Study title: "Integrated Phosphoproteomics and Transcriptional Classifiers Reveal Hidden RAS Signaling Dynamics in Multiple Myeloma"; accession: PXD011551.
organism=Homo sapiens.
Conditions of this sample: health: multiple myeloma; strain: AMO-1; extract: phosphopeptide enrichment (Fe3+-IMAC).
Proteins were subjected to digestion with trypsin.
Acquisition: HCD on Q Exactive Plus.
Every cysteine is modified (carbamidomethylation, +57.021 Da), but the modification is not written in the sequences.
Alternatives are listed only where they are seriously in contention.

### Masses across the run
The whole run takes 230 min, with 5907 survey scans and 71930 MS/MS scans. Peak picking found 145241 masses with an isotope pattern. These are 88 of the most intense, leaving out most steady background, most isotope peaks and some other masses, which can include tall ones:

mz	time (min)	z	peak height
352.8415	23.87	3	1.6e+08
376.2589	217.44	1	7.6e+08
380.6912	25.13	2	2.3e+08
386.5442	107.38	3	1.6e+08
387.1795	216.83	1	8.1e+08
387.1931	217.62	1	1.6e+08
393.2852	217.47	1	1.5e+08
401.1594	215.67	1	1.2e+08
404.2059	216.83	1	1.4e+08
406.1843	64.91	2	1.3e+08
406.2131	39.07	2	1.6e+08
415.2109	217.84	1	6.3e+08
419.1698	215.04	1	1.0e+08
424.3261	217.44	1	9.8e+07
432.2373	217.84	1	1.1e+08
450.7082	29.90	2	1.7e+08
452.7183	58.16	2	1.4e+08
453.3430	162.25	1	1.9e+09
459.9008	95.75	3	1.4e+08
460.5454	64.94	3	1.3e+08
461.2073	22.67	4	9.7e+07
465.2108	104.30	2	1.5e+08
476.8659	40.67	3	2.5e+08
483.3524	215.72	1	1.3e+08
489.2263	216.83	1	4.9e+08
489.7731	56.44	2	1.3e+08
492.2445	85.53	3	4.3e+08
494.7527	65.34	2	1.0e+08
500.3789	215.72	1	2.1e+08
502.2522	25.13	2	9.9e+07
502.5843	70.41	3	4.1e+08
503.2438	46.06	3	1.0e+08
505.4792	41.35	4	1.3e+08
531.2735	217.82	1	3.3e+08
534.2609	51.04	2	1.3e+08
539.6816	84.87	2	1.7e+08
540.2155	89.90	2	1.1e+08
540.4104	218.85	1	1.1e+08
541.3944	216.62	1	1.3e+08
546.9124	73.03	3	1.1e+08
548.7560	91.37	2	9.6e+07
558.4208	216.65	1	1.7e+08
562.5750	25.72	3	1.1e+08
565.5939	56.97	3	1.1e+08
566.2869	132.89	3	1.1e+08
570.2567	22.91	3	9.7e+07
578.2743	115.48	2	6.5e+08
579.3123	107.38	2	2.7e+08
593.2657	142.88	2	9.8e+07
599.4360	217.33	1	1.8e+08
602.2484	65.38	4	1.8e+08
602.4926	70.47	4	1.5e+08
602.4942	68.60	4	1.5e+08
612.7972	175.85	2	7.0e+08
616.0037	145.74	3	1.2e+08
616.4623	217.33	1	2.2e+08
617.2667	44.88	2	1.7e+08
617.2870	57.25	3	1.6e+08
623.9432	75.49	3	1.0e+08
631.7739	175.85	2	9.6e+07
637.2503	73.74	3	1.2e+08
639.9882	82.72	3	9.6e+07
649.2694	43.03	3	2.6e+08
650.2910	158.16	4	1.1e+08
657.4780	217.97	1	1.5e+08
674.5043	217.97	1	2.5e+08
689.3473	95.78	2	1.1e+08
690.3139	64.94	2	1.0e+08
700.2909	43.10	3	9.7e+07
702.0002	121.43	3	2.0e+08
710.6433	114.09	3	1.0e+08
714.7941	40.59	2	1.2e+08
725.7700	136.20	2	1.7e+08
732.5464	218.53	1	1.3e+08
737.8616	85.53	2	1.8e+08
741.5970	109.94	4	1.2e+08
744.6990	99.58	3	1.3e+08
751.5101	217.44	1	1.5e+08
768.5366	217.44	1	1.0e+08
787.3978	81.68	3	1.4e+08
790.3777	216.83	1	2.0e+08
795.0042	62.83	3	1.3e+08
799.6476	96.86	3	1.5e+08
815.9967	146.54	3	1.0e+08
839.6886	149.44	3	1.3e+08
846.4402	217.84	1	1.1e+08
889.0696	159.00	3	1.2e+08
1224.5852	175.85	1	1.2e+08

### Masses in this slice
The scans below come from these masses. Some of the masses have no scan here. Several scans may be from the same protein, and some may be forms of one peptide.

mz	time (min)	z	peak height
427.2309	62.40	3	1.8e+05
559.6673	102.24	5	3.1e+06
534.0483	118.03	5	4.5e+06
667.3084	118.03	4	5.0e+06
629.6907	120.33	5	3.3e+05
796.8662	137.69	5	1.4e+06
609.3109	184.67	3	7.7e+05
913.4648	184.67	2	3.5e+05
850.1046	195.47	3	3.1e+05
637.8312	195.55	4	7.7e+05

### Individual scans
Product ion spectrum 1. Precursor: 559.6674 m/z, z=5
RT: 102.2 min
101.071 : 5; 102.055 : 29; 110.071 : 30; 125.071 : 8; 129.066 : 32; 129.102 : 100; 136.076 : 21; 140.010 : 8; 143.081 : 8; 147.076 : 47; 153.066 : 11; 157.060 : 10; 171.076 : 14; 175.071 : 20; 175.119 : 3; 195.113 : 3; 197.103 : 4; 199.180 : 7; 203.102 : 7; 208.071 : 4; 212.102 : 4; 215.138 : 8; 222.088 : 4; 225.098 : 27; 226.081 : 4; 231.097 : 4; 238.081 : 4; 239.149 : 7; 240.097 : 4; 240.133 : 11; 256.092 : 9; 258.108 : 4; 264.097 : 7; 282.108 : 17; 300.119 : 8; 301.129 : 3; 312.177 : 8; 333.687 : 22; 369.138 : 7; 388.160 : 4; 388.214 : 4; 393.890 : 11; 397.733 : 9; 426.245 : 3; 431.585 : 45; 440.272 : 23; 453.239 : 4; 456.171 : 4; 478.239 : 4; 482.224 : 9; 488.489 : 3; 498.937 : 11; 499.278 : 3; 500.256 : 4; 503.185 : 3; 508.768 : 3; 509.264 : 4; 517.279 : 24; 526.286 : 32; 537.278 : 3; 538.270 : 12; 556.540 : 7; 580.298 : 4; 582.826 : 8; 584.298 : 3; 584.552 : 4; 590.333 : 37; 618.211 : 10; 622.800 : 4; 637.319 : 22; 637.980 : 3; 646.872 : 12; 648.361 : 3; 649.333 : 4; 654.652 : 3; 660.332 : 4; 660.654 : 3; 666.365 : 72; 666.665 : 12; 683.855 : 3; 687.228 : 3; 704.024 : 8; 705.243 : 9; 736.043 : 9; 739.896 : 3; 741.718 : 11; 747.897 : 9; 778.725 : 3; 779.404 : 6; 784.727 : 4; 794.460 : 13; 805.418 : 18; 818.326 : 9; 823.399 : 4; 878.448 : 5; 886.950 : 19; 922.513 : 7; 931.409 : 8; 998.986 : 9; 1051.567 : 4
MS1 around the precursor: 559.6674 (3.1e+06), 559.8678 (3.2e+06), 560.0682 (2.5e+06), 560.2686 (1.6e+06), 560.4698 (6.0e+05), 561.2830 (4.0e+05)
Identified fragments:
- y3, 440.27
- y5, 666.37
- y5(2+), 333.69
- y6, 794.46
- y6(2+), 397.73
- y7, 922.51
- y8, 1051.57
- y8(2+), 526.29
- y9(2+), 590.33
- y9(3+), 393.89
- y10(2+), 646.87
- y10(3+), 431.59
- y12(2+), 747.90
- y12(3+), 498.94
- y13(2+), 805.42
- y13(3+), 537.28
- y14(2+), 886.95
- y15(3+), 637.32
- y16(2+), 998.99
- y17(3+), 704.02
- y18(3+), 741.72
- y19(3+), 784.73
- b2, 175.07
- y1-H2O, 129.10
- y5-H2O, 648.36
- y5-NH3, 649.33
- y8-H2O(2+), 517.28
- b2-H2O, 157.06
- b15-H3PO4(2+), 823.40
- a2, 147.08
- int. SH-CO, 197.10
- int. TE-CO, 203.10
- int. SH, 225.10
- int. TE, 231.10
- int. EQ-H2O, 240.10
- int. EQ, 258.11
- int. HY, 301.13
- int. SHY, 388.16
- int. SHYD, 503.19
- Imm-Q, 101.07
- Imm-E, 102.06
- Imm-H, 110.07
- Imm-Y, 136.08
Proposed sequence: SSS[Phospho]TELLSHYDSDIKEQKPEHRK
Probability correct: 35%
Next best: SSST[Phospho]ELLSHYDSDIKEQKPEHRK (confidence 35%); S[Phospho]SSTELLSHYDSDIKEQKPEHRK (confidence 15%); SS[Phospho]STELLSHYDSDIKEQKPEHRK (confidence 5%)
Protein: Rho GTPase-activating protein 15 (ARHGAP15, Q53QZ3)

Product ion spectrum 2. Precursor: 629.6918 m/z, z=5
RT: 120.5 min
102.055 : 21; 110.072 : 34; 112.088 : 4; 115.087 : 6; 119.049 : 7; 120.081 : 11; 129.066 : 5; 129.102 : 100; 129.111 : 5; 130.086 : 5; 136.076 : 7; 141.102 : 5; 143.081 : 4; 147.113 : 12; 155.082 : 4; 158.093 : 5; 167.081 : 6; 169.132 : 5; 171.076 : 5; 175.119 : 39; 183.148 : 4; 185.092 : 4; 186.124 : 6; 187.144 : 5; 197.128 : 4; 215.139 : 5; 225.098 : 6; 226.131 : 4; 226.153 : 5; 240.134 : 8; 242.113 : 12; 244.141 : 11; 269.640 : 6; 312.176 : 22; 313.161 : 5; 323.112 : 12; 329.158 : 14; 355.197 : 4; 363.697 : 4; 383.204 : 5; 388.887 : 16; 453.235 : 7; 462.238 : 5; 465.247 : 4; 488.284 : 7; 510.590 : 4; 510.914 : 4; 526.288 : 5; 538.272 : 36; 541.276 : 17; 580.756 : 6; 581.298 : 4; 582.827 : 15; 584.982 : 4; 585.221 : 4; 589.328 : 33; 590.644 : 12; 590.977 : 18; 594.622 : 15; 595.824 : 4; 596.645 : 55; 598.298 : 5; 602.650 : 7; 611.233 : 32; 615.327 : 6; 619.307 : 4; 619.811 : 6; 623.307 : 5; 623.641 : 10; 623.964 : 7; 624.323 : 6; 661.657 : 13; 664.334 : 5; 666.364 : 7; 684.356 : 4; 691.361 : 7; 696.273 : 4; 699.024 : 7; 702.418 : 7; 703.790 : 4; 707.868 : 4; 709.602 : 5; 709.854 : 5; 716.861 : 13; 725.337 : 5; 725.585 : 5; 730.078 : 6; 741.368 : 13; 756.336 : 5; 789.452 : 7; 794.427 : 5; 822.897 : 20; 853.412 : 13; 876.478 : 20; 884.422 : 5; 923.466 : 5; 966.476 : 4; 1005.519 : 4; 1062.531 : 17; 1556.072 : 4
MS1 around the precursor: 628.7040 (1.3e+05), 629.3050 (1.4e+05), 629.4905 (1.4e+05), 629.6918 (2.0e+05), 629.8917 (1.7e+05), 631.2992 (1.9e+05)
Identified fragments:
- y1, 175.12
- y2, 312.18
- y4, 538.27
- y4(2+), 269.64
- y5, 666.36
- y6, 794.43
- y7, 923.47
- y7(2+), 462.24
- y8(2+), 526.29
- y9(2+), 582.83
- y9(3+), 388.89
- y12(2+), 741.37
- y13(2+), 822.90
- y14(3+), 594.62
- b10(2+), 598.30
- y1-NH3, 158.09
- y7-H2O(2+), 453.24
- int. KPE, 355.20
- Imm-E, 102.06
- Imm-H, 110.07
- Imm-R-NH3, 112.09
- Imm-Y, 136.08
Proposed sequence: IQRS[Phospho]SSTELLS[Phospho]HYDSDIKEQKPEHR with an M+1 precursor
Probability correct: 10%
Next best: IQRS[Phospho]S[Phospho]STELLSHYDSDIKEQKPEHR with an M+1 precursor (confidence 10%); IQRSS[Phospho]STELLS[Phospho]HYDSDIKEQKPEHR with an M+1 precursor (confidence 10%); IQRSSS[Phospho]TELLS[Phospho]HYDSDIKEQKPEHR with an M+1 precursor (confidence 10%)
Protein: Rho GTPase-activating protein 15 (ARHGAP15, Q53QZ3), if the peptide is right

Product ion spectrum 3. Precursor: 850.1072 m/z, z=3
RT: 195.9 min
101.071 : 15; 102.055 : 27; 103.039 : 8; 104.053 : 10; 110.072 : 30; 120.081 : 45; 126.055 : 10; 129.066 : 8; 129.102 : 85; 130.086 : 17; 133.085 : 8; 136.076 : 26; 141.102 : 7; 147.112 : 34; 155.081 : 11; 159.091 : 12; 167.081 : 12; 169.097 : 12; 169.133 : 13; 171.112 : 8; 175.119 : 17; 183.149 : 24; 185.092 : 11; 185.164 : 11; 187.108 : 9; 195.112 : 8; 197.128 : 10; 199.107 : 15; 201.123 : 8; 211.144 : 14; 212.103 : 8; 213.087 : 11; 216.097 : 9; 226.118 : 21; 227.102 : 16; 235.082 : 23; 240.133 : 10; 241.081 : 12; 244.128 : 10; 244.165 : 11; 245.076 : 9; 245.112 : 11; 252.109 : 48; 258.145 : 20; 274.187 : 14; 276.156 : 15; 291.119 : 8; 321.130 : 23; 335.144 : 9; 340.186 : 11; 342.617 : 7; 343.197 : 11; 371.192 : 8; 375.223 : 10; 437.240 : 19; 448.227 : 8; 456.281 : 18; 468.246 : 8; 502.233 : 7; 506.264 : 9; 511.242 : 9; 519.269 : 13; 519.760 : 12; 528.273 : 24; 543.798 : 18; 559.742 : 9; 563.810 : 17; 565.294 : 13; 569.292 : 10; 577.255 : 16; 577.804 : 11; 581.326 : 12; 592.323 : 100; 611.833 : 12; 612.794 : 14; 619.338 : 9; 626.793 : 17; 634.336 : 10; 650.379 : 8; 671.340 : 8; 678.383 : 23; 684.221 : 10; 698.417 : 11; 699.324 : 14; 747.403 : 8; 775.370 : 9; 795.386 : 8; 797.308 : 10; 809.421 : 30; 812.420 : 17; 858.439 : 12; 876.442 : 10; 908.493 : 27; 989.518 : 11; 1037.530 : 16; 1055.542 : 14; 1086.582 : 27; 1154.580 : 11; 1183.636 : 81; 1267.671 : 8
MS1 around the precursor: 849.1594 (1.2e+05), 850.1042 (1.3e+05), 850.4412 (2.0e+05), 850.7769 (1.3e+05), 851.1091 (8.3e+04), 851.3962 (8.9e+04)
Identified fragments:
- y1, 147.11
- y2, 276.16
- y3, 375.22
- y4, 506.26
- y5, 619.34
- y6, 747.40
- y7, 876.44
- y8, 989.52
- y9, 1086.58
- y9(2+), 543.80
- y10, 1183.64
- y10(2+), 592.32
- b2, 252.11
- b5, 684.22
- b5(2+), 342.62
- b6, 797.31
- b9(2+), 577.26
- b10(2+), 626.79
- y1-H2O, 129.10
- y1-NH3, 130.09
- y2-H2O, 258.15
- y7-H2O, 858.44
- b2-NH3, 235.08
- b3-H3PO4, 321.13
- b6-H3PO4, 699.32
- b7-H3PO4, 812.42
- b9-H3PO4, 1055.54
- b9-H3PO4(2+), 528.27
- b10-H3PO4(2+), 577.80
- b11-H3PO4, 1267.67
- int. IP-CO, 183.15
- int. PP, 195.11
- int. IP, 211.14
- int. KD, 244.13
- int. PLE, 340.19
- int. KDV, 343.20
- int. LEQ, 371.19
- int. PPLE, 437.24
- int. LKDV, 456.28
- int. PLEQ, 468.25
- int. EQLM, 502.23
- int. PPLEQ, 565.29
- int. PLEQL, 581.33
- int. PPLEQL, 678.38
- Imm-Q, 101.07
- Imm-E, 102.06
- Imm-M, 104.05
- Imm-H, 110.07
Proposed sequence: NHS[Phospho]QHILKDVIPPLEQLMVEK
Probability correct: 99%
Next best: none
Protein: Rho GTPase-activating protein 15 (ARHGAP15, Q53QZ3)

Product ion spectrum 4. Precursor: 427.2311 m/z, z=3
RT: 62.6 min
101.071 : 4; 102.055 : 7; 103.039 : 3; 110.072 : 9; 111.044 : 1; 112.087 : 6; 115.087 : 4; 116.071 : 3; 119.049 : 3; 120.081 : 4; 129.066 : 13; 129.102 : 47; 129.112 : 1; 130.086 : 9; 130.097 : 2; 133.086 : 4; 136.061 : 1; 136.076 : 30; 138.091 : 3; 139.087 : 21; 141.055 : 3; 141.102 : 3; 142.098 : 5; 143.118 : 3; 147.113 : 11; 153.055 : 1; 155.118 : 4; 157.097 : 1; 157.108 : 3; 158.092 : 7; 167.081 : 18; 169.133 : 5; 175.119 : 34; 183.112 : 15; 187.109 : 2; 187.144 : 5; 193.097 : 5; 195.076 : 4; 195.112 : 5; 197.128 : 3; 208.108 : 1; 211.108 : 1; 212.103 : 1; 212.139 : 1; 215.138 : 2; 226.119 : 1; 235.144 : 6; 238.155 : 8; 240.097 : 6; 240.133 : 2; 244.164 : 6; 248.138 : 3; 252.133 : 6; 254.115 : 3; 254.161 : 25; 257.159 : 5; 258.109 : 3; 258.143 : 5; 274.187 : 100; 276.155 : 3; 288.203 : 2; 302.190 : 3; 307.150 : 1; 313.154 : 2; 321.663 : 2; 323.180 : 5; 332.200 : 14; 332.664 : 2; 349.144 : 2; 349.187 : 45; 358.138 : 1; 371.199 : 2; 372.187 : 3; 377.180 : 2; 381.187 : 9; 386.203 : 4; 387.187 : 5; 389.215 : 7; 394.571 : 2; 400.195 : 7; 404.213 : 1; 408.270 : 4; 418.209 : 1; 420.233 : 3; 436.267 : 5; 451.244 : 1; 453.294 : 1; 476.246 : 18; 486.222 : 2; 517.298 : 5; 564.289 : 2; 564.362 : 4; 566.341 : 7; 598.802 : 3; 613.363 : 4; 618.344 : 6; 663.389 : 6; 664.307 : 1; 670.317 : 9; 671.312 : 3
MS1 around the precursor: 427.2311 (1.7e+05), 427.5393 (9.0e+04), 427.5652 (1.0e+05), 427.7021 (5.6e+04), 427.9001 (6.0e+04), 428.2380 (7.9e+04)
Identified fragments:
- y1, 147.11
- y2, 276.16
- y3, 404.21
- y4, 517.30
- y5, 618.34
- b2, 254.16
- y1-H2O, 129.10
- y1-NH3, 130.09
- y2-H2O, 258.14
- y3-H2O, 386.20
- y3-NH3, 387.19
- b3-H3PO4, 323.18
- b4-H3PO4, 436.27
- b5-H3PO4, 564.36
- a1, 129.11
- precursor-H3PO4(3+), 394.57
- Imm-Q, 101.07
- Imm-E, 102.06
- Imm-R-NH3, 112.09
Proposed sequence: RPS[Phospho]LKTLQEK
Probability correct: 90%
Next best: none
Protein: Rho GTPase-activating protein 15 (ARHGAP15, Q53QZ3)

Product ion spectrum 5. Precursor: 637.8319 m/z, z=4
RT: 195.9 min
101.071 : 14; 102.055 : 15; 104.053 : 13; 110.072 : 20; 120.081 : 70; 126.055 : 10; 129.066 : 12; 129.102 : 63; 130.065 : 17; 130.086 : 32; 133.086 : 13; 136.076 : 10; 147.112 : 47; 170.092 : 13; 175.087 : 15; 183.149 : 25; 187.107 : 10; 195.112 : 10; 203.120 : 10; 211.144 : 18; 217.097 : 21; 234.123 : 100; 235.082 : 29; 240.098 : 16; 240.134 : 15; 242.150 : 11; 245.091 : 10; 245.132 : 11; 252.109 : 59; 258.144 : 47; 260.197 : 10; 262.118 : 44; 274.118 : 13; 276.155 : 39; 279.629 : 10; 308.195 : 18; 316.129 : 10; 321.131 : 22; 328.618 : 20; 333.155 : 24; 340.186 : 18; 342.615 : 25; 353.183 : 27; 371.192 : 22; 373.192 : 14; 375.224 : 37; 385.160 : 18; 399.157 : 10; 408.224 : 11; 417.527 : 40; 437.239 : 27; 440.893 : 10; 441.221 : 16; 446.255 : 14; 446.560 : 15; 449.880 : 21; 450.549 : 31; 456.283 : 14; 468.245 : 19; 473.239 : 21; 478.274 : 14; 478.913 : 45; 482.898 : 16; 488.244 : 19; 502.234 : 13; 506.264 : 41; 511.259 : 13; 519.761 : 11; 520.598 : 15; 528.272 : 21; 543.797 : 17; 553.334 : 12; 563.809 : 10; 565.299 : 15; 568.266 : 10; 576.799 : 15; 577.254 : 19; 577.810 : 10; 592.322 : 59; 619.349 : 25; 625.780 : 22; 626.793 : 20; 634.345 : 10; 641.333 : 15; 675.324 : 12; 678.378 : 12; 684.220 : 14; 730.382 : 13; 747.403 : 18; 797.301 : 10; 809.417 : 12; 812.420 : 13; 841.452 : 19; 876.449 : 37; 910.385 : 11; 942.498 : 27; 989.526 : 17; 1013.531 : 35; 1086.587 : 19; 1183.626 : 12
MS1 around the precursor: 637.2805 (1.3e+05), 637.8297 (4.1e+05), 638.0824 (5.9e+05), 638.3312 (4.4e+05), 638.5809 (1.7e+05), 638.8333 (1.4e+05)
Same neutral mass as scan 3, in a different charge state and at about the same time. The peaks in common include that scan's y5, y6, y7, y8, y9, y9(2+), y10 and y10(2+).
Identified fragments:
- y1, 147.11
- y2, 276.16
- y3, 375.22
- y4, 506.26
- y5, 619.35
- y6, 747.40
- y7, 876.45
- y8, 989.53
- y9, 1086.59
- y9(2+), 543.80
- y10, 1183.63
- y10(2+), 592.32
- b2, 252.11
- b5, 684.22
- b5(2+), 342.62
- b6, 797.30
- b6(2+), 399.16
- b7, 910.39
- b9(2+), 577.25
- b10(2+), 626.79
- b12(3+), 488.24
- b13(3+), 520.60
- y1-H2O, 129.10
- y1-NH3, 130.09
- y2-H2O, 258.14
- y6-NH3, 730.38
- b2-NH3, 235.08
- b3-H3PO4, 321.13
- b7-H3PO4, 812.42
- b9-H3PO4(2+), 528.27
- b10-H3PO4(2+), 577.81
- b11-H3PO4(2+), 634.35
- int. IPP, 308.20
- int. PLE, 340.19
- int. LEQ-H2O, 353.18
- int. LEQ, 371.19
- int. QLM, 373.19
- int. PPLE, 437.24
- int. LKDV, 456.28
- int. PLEQ, 468.25
- int. LMVE, 473.24
- int. EQLM, 502.23
- int. PPLEQ, 565.30
- int. PPLEQL, 678.38
- Imm-Q, 101.07
- Imm-E, 102.06
- Imm-M, 104.05
- Imm-H, 110.07
Proposed sequence: NHS[Phospho]QHILKDVIPPLEQLMVEK
Probability correct: 99%
Next best: none
Protein: Rho GTPase-activating protein 15 (ARHGAP15, Q53QZ3)

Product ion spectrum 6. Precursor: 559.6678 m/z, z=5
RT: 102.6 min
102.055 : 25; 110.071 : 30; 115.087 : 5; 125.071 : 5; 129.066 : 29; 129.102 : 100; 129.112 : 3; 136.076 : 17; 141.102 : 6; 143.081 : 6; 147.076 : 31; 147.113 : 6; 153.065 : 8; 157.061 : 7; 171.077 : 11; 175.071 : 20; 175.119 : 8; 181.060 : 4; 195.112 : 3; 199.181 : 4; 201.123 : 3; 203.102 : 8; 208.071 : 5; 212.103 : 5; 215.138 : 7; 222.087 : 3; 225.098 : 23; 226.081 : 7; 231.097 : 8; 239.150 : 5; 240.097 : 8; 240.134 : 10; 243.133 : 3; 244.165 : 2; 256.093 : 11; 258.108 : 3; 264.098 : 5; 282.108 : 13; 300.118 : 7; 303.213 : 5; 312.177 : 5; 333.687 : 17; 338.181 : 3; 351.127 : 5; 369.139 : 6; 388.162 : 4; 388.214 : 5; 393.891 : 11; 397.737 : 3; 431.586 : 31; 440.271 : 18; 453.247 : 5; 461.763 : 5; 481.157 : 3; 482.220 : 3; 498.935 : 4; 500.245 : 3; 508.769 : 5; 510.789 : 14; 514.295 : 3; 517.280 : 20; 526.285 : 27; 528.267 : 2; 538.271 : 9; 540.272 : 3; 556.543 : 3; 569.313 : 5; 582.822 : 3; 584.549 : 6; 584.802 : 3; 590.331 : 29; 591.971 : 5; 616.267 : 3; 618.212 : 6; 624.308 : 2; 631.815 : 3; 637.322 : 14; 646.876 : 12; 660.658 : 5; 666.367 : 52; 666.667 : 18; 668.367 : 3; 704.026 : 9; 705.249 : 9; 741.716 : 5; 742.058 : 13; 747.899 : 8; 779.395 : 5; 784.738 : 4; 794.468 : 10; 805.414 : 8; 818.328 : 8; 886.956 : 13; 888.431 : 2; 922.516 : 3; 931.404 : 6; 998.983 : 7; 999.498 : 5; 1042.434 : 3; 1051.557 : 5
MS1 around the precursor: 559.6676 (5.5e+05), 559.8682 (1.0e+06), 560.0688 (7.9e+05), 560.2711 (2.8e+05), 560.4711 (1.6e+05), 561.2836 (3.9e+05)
Identified fragments:
- y1, 147.11
- y2, 303.21
- y3, 440.27
- y4, 569.31
- y5, 666.37
- y5(2+), 333.69
- y6, 794.47
- y6(2+), 397.74
- y7, 922.52
- y7(2+), 461.76
- y8, 1051.56
- y8(2+), 526.29
- y9(2+), 590.33
- y9(3+), 393.89
- y10(2+), 646.88
- y10(3+), 431.59
- y12(2+), 747.90
- y12(3+), 498.94
- y13(2+), 805.41
- y14(2+), 886.96
- y15(3+), 637.32
- y16(2+), 998.98
- y17(3+), 704.03
- y18(3+), 741.72
- y19(3+), 784.74
- b2, 175.07
- y1-H2O, 129.10
- y7-NH3(2+), 453.25
- y8-H2O(2+), 517.28
- b2-H2O, 157.06
- a2, 147.08
- int. LS, 201.12
- int. TE-CO, 203.10
- int. EL-CO, 215.14
- int. SH, 225.10
- int. TE, 231.10
- int. EQ-H2O, 240.10
- int. EL, 243.13
- int. EQ, 258.11
- int. LSH, 338.18
- int. SHY, 388.16
- int. YDSD, 481.16
- int. KEQK, 514.30
- Imm-E, 102.06
- Imm-H, 110.07
- Imm-R, 129.11
- Imm-Y, 136.08
- y18(3+)+i, 742.06
Proposed sequence: SSS[Phospho]TELLSHYDSDIKEQKPEHRK
Probability correct: 35%
Next best: SSST[Phospho]ELLSHYDSDIKEQKPEHRK (confidence 30%); SSSTELLS[Phospho]HYDSDIKEQKPEHRK (confidence 10%); S[Phospho]SSTELLSHYDSDIKEQKPEHRK (confidence 10%)
Protein: Rho GTPase-activating protein 15 (ARHGAP15, Q53QZ3)

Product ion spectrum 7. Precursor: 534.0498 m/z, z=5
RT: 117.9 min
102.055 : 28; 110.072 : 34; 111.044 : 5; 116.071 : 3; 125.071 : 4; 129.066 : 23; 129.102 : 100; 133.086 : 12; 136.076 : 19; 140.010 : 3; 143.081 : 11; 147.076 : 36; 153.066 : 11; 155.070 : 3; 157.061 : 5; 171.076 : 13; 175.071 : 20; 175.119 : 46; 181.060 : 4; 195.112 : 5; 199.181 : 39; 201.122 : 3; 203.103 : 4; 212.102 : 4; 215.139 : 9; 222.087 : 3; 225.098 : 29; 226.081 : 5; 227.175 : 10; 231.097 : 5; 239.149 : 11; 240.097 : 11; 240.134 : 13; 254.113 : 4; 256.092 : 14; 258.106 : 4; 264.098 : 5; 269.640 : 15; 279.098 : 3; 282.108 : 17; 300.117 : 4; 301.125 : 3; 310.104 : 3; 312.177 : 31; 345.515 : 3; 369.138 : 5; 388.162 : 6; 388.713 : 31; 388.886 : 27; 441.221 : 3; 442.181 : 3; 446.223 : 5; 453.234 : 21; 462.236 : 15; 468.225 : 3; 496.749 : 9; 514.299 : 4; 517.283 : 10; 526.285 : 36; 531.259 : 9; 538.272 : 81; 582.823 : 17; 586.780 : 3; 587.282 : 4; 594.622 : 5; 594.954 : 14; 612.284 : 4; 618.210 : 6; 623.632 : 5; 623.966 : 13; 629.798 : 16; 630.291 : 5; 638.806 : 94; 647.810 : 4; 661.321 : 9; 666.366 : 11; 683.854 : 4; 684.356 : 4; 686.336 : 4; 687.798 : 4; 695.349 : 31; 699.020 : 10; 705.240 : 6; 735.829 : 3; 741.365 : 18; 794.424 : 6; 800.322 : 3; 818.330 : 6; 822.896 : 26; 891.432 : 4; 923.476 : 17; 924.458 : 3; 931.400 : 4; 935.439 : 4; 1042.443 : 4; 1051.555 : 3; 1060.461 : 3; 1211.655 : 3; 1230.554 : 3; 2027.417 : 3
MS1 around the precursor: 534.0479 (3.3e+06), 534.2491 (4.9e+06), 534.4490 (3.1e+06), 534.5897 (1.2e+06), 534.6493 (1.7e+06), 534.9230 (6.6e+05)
Identified fragments:
- y1, 175.12
- y2, 312.18
- y3, 441.22
- y4, 538.27
- y4(2+), 269.64
- y5, 666.37
- y6, 794.42
- y7(2+), 462.24
- y8, 1051.56
- y8(2+), 526.29
- y9(2+), 582.82
- y9(3+), 388.89
- y11(2+), 683.85
- y12(2+), 741.37
- y13(2+), 822.90
- y14(2+), 891.43
- y14(3+), 594.62
- y15(3+), 623.63
- y16(3+), 661.32
- y17(3+), 699.02
- b2, 175.07
- y6-H2O(2+), 388.71
- y7-H2O(2+), 453.23
- y8-H2O(2+), 517.28
- b2-H2O, 157.06
- a2, 147.08
- int. LL-CO, 199.18
- int. LS, 201.12
- int. SH, 225.10
- int. LL, 227.18
- int. EQ-H2O, 240.10
- int. EQ, 258.11
- int. YD, 279.10
- int. SHY, 388.16
- int. KEQK, 514.30
- Imm-E, 102.06
- Imm-H, 110.07
- Imm-Y, 136.08
- y11(2+)+i, 684.36
Proposed sequence: SSST[Phospho]ELLSHYDSDIKEQKPEHR
Probability correct: 30%
Next best: SSS[Phospho]TELLSHYDSDIKEQKPEHR (confidence 30%); SSSTELLS[Phospho]HYDSDIKEQKPEHR (confidence 20%); S[Phospho]SSTELLSHYDSDIKEQKPEHR (confidence 10%)
Protein: Rho GTPase-activating protein 15 (ARHGAP15, Q53QZ3)

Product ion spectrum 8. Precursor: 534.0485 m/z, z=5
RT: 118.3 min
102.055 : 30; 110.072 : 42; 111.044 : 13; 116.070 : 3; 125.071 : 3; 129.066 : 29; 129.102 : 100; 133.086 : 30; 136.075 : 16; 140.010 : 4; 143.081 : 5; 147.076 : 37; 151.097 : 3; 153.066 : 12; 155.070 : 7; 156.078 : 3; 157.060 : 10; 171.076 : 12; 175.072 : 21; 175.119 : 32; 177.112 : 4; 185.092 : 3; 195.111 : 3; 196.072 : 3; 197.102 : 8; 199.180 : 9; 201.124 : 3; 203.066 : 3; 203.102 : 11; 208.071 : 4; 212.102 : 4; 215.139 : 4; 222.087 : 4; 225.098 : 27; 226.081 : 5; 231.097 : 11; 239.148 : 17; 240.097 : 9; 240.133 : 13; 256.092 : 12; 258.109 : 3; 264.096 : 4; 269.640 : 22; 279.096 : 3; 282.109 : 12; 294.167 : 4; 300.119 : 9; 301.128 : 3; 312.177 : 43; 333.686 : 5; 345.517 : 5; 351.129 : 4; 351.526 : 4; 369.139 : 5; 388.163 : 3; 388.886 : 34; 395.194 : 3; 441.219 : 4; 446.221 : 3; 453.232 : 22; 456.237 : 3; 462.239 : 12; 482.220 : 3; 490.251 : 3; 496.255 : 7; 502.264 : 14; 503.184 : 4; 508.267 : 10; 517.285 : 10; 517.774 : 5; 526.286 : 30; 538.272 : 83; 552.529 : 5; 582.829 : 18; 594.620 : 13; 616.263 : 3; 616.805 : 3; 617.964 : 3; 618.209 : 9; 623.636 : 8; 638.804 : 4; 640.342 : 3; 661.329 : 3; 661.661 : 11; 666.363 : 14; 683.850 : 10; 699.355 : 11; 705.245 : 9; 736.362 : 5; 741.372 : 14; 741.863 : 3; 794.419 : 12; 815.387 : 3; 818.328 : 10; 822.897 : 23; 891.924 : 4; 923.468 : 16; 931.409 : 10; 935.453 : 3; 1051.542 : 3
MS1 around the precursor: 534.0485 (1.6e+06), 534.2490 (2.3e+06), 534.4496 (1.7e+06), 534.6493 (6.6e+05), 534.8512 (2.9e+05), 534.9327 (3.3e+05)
Identified fragments:
- y1, 175.12
- y2, 312.18
- y3, 441.22
- y4, 538.27
- y4(2+), 269.64
- y5, 666.36
- y5(2+), 333.69
- y6, 794.42
- y7, 923.47
- y7(2+), 462.24
- y8(2+), 526.29
- y9(2+), 582.83
- y9(3+), 388.89
- y10(2+), 640.34
- y11(2+), 683.85
- y11(3+), 456.24
- y12(2+), 741.37
- y13(2+), 822.90
- y14(3+), 594.62
- y15(3+), 623.64
- y16(3+), 661.33
- b2, 175.07
- y2-H2O, 294.17
- y7-H2O(2+), 453.23
- y8-H2O(2+), 517.29
- y8-NH3(2+), 517.77
- b2-H2O, 157.06
- a2, 147.08
- int. SH-CO, 197.10
- int. LS, 201.12
- int. DS, 203.07
- int. TE-CO, 203.10
- int. SH, 225.10
- int. TE, 231.10
- int. EQ-H2O, 240.10
- int. EQ, 258.11
- int. YD, 279.10
- int. HY, 301.13
- int. SHY, 388.16
- int. SHYD, 503.18
- Imm-E, 102.06
- Imm-H, 110.07
- Imm-Y, 136.08
Proposed sequence: SSS[Phospho]TELLSHYDSDIKEQKPEHR
Probability correct: 25%
Next best: SSST[Phospho]ELLSHYDSDIKEQKPEHR (confidence 25%); SSSTELLS[Phospho]HYDSDIKEQKPEHR (confidence 25%); S[Phospho]SSTELLSHYDSDIKEQKPEHR (confidence 10%)
Protein: Rho GTPase-activating protein 15 (ARHGAP15, Q53QZ3)

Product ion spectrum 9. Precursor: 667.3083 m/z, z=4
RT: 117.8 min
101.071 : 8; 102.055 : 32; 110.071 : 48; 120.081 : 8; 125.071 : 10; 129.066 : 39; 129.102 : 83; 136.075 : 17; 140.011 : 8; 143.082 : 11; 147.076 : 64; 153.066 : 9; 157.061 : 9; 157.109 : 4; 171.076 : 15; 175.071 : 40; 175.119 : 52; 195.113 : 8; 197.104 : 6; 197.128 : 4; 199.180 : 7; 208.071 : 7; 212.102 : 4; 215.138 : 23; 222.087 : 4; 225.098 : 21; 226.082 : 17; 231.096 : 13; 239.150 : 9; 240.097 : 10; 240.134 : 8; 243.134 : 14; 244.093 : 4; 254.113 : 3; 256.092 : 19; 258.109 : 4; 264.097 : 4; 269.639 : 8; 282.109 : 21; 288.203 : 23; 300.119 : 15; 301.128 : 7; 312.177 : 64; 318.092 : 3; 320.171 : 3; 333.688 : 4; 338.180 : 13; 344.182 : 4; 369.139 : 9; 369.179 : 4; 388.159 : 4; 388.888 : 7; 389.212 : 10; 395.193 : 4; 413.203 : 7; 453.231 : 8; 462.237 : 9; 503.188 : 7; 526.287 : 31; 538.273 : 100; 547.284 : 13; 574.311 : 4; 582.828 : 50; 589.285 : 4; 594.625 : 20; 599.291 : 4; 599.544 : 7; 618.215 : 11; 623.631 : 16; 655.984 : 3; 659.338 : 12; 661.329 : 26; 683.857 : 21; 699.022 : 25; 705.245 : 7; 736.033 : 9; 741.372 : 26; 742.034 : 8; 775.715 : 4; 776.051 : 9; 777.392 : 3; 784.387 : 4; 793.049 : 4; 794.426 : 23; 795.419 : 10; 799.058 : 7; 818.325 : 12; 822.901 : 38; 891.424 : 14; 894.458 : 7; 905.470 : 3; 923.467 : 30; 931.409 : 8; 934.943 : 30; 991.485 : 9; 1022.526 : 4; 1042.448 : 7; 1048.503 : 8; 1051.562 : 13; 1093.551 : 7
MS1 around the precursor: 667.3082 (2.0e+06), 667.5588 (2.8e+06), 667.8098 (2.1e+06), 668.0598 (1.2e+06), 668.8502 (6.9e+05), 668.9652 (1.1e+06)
Identified fragments:
- y1, 175.12
- y2, 312.18
- y4, 538.27
- y4(2+), 269.64
- y5(2+), 333.69
- y6, 794.43
- y7, 923.47
- y7(2+), 462.24
- y8, 1051.56
- y8(2+), 526.29
- y9(2+), 582.83
- y9(3+), 388.89
- y11(2+), 683.86
- y12(2+), 741.37
- y13(2+), 822.90
- y14(2+), 891.42
- y14(3+), 594.63
- y15(2+), 934.94
- y15(3+), 623.63
- y16(2+), 991.49
- y16(3+), 661.33
- y17(3+), 699.02
- y18(3+), 742.03
- y19(3+), 775.72
- b2, 175.07
- y1-H2O, 157.11
- y6-NH3, 777.39
- y7-H2O(2+), 453.23
- y9-NH3(2+), 574.31
- b2-H2O, 157.06
- b3-H3PO4, 244.09
- a2, 147.08
- int. SH-CO, 197.10
- int. EL-CO, 215.14
- int. SH, 225.10
- int. TE, 231.10
- int. EQ-H2O, 240.10
- int. EL, 243.13
- int. EQ, 258.11
- int. HY, 301.13
- int. DSD, 318.09
- int. LSH-H2O, 320.17
- int. LSH, 338.18
- int. TEL, 344.18
- int. SHY, 388.16
- int. SHYD, 503.19
- Imm-Q, 101.07
- Imm-E, 102.06
- Imm-H, 110.07
- Imm-Y, 136.08
- y19(3+)+i, 776.05
Proposed sequence: SSS[Phospho]TELLSHYDSDIKEQKPEHR
Probability correct: 40%
Next best: SSST[Phospho]ELLSHYDSDIKEQKPEHR (confidence 35%); S[Phospho]SSTELLSHYDSDIKEQKPEHR (confidence 10%); SS[Phospho]STELLSHYDSDIKEQKPEHR (confidence 10%)
Protein: Rho GTPase-activating protein 15 (ARHGAP15, Q53QZ3)

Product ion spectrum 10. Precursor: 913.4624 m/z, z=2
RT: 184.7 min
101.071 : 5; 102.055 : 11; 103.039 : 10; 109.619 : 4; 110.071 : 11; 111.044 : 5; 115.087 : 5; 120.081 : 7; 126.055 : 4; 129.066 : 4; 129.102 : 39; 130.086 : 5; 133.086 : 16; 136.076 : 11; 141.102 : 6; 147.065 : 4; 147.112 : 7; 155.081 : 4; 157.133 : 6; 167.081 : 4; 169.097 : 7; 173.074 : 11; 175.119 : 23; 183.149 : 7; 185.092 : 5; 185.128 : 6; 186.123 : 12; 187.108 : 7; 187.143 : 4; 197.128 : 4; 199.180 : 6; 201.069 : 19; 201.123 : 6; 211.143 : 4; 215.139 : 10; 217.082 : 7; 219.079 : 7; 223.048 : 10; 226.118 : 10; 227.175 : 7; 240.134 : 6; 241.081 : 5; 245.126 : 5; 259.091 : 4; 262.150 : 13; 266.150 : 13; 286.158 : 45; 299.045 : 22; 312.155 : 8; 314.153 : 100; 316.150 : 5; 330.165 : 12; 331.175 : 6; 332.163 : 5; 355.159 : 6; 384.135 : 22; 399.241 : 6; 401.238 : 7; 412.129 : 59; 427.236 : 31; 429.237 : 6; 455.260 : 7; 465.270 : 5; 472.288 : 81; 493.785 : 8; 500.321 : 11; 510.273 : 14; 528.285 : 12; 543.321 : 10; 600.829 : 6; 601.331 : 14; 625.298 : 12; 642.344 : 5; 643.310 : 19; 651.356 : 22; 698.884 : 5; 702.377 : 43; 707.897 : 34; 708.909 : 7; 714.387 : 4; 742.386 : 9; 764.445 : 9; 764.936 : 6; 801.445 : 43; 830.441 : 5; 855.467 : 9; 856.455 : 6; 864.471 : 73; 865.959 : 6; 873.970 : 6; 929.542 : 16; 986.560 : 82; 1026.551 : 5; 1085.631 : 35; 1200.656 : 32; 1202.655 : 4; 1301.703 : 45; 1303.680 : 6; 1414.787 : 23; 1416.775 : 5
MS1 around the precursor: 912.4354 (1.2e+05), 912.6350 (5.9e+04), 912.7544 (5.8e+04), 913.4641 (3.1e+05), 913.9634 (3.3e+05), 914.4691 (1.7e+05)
Identified fragments:
- y1, 175.12
- y2, 262.15
- y4, 472.29
- y5, 601.33
- y6, 702.38
- y7, 801.45
- y8, 929.54
- y8(2+), 465.27
- y9, 986.56
- y9(2+), 493.79
- y10, 1085.63
- y10(2+), 543.32
- y11, 1200.66
- y11(2+), 600.83
- y12, 1301.70
- y12(2+), 651.36
- y13, 1414.79
- y13(2+), 707.90
- y14(2+), 764.45
- b2, 299.05
- b3, 412.13
- y2-NH3, 245.13
- y4-NH3, 455.26
- y12-H2O(2+), 642.34
- b2-H3PO4, 201.07
- b3-H3PO4, 314.15
- b4-H3PO4, 427.24
- b5-H3PO4, 528.29
- b6-H3PO4, 643.31
- b7-H3PO4, 742.39
- a3, 384.14
- precursor-H3PO4(2+), 864.47
- int. PI-CO, 183.15
- int. GK, 186.12
- int. LT-CO, 187.14
- int. LT-H2O, 197.13
- int. IL-CO, 199.18
- int. VT, 201.12
- int. PI, 211.14
- int. LT, 215.14
- int. TD, 217.08
- int. IL, 227.18
- int. LTD-H2O, 312.16
- int. TDV, 316.15
- int. LTD, 330.17
- int. LTDV, 429.24
- Imm-E, 102.06
Proposed sequence: S[Phospho]MILTDVGKVTEPISR
Probability correct: 99%
Next best: none
Protein: Rho GTPase-activating protein 15 (ARHGAP15, Q53QZ3)

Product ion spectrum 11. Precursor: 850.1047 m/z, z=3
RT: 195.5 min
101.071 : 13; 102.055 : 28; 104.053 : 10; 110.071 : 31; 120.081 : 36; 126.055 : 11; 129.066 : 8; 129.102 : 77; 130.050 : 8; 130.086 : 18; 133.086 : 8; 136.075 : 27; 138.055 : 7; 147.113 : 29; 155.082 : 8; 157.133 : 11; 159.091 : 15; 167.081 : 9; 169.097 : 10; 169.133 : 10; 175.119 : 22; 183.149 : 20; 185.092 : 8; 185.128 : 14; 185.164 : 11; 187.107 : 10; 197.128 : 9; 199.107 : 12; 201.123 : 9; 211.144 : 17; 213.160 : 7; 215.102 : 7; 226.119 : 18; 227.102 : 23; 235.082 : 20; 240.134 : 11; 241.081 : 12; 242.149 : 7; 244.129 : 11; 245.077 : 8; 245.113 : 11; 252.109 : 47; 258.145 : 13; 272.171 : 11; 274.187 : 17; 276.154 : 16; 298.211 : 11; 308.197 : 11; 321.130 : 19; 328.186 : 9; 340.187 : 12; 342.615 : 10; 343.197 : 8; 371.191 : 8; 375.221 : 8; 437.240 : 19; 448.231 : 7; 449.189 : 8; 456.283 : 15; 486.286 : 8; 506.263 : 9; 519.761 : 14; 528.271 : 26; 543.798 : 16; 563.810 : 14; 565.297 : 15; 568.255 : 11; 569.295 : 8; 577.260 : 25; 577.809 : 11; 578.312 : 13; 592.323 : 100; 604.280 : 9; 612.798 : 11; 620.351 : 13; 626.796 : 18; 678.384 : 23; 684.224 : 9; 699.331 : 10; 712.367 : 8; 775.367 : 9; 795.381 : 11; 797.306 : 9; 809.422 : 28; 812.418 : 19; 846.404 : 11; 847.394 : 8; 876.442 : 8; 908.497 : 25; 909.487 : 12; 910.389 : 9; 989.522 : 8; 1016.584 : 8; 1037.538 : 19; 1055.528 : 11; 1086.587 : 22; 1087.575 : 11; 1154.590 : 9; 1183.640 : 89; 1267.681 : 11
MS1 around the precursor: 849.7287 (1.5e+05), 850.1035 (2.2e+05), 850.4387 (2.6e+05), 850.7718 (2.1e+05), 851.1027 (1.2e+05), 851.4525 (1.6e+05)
Same neutral mass as scan 5, at another charge and at about the same time. Recurring here: that scan's y3, y4, y7, y8, y9, y9(2+), y10 and y10(2+).
Identified fragments:
- y1, 147.11
- y2, 276.15
- y3, 375.22
- y4, 506.26
- y7, 876.44
- y8, 989.52
- y9, 1086.59
- y9(2+), 543.80
- y10, 1183.64
- y10(2+), 592.32
- b2, 252.11
- b5, 684.22
- b5(2+), 342.62
- b6, 797.31
- b7, 910.39
- b9(2+), 577.26
- b10(2+), 626.80
- y1-H2O, 129.10
- y1-NH3, 130.09
- y2-H2O, 258.15
- b2-NH3, 235.08
- b3-H3PO4, 321.13
- b4-H3PO4, 449.19
- b6-H3PO4, 699.33
- b7-H3PO4, 812.42
- b9-H3PO4, 1055.53
- b9-H3PO4(2+), 528.27
- b9-H2O(2+), 568.26
- b10-H3PO4, 1154.59
- b10-H3PO4(2+), 577.81
- b11-H3PO4, 1267.68
- int. IP-CO, 183.15
- int. VI-CO, 185.16
- int. DV-CO, 187.11
- int. IP, 211.14
- int. VI, 213.16
- int. DV, 215.10
- int. QL, 242.15
- int. KD, 244.13
- int. IPP, 308.20
- int. DVI, 328.19
- int. PLE, 340.19
- int. KDV, 343.20
- int. LEQ, 371.19
- int. PPLE, 437.24
- int. LKDV, 456.28
- int. PPLEQ, 565.30
- int. PPLEQL, 678.38
- int. PLEQLM, 712.37
- Imm-Q, 101.07
- Imm-E, 102.06
- Imm-M, 104.05
- Imm-H, 110.07
- b10-H3PO4(2+)+i, 578.31
Proposed sequence: NHS[Phospho]QHILKDVIPPLEQLMVEK
Probability correct: 99%
Next best: none
Protein: Rho GTPase-activating protein 15 (ARHGAP15, Q53QZ3)

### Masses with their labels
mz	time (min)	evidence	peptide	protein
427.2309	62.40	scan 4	RPS[Phospho]LKTLQEK	ARHGAP15
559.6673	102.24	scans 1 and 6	SSS[Phospho]TELLSHYDSDIKEQKPEHRK (site uncertain)	ARHGAP15
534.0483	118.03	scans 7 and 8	SSST[Phospho]ELLSHYDSDIKEQKPEHR (site uncertain)	ARHGAP15
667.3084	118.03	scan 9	SSS[Phospho]TELLSHYDSDIKEQKPEHR (site uncertain)	ARHGAP15
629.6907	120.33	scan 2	IQRS[Phospho]SSTELLS[Phospho]HYDSDIKEQKPEHR with an M+1 precursor (only a guess)	ARHGAP15, if the peptide is right
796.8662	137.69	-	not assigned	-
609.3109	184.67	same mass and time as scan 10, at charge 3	S[Phospho]MILTDVGKVTEPISR	ARHGAP15
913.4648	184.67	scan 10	S[Phospho]MILTDVGKVTEPISR	ARHGAP15
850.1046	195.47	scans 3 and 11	NHS[Phospho]QHILKDVIPPLEQLMVEK	ARHGAP15
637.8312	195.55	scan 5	NHS[Phospho]QHILKDVIPPLEQLMVEK	ARHGAP15

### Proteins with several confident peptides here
- Scans 1, 3, 4, 5, 6, 7, 8, 9, 10 and 11: 5 peptides of Rho GTPase-activating protein 15 (ARHGAP15, Q53QZ3). These scans cover residues 43-58, 62-82, 210-232 and 262-271 of its 475 residues. Scan 2 may belong here too.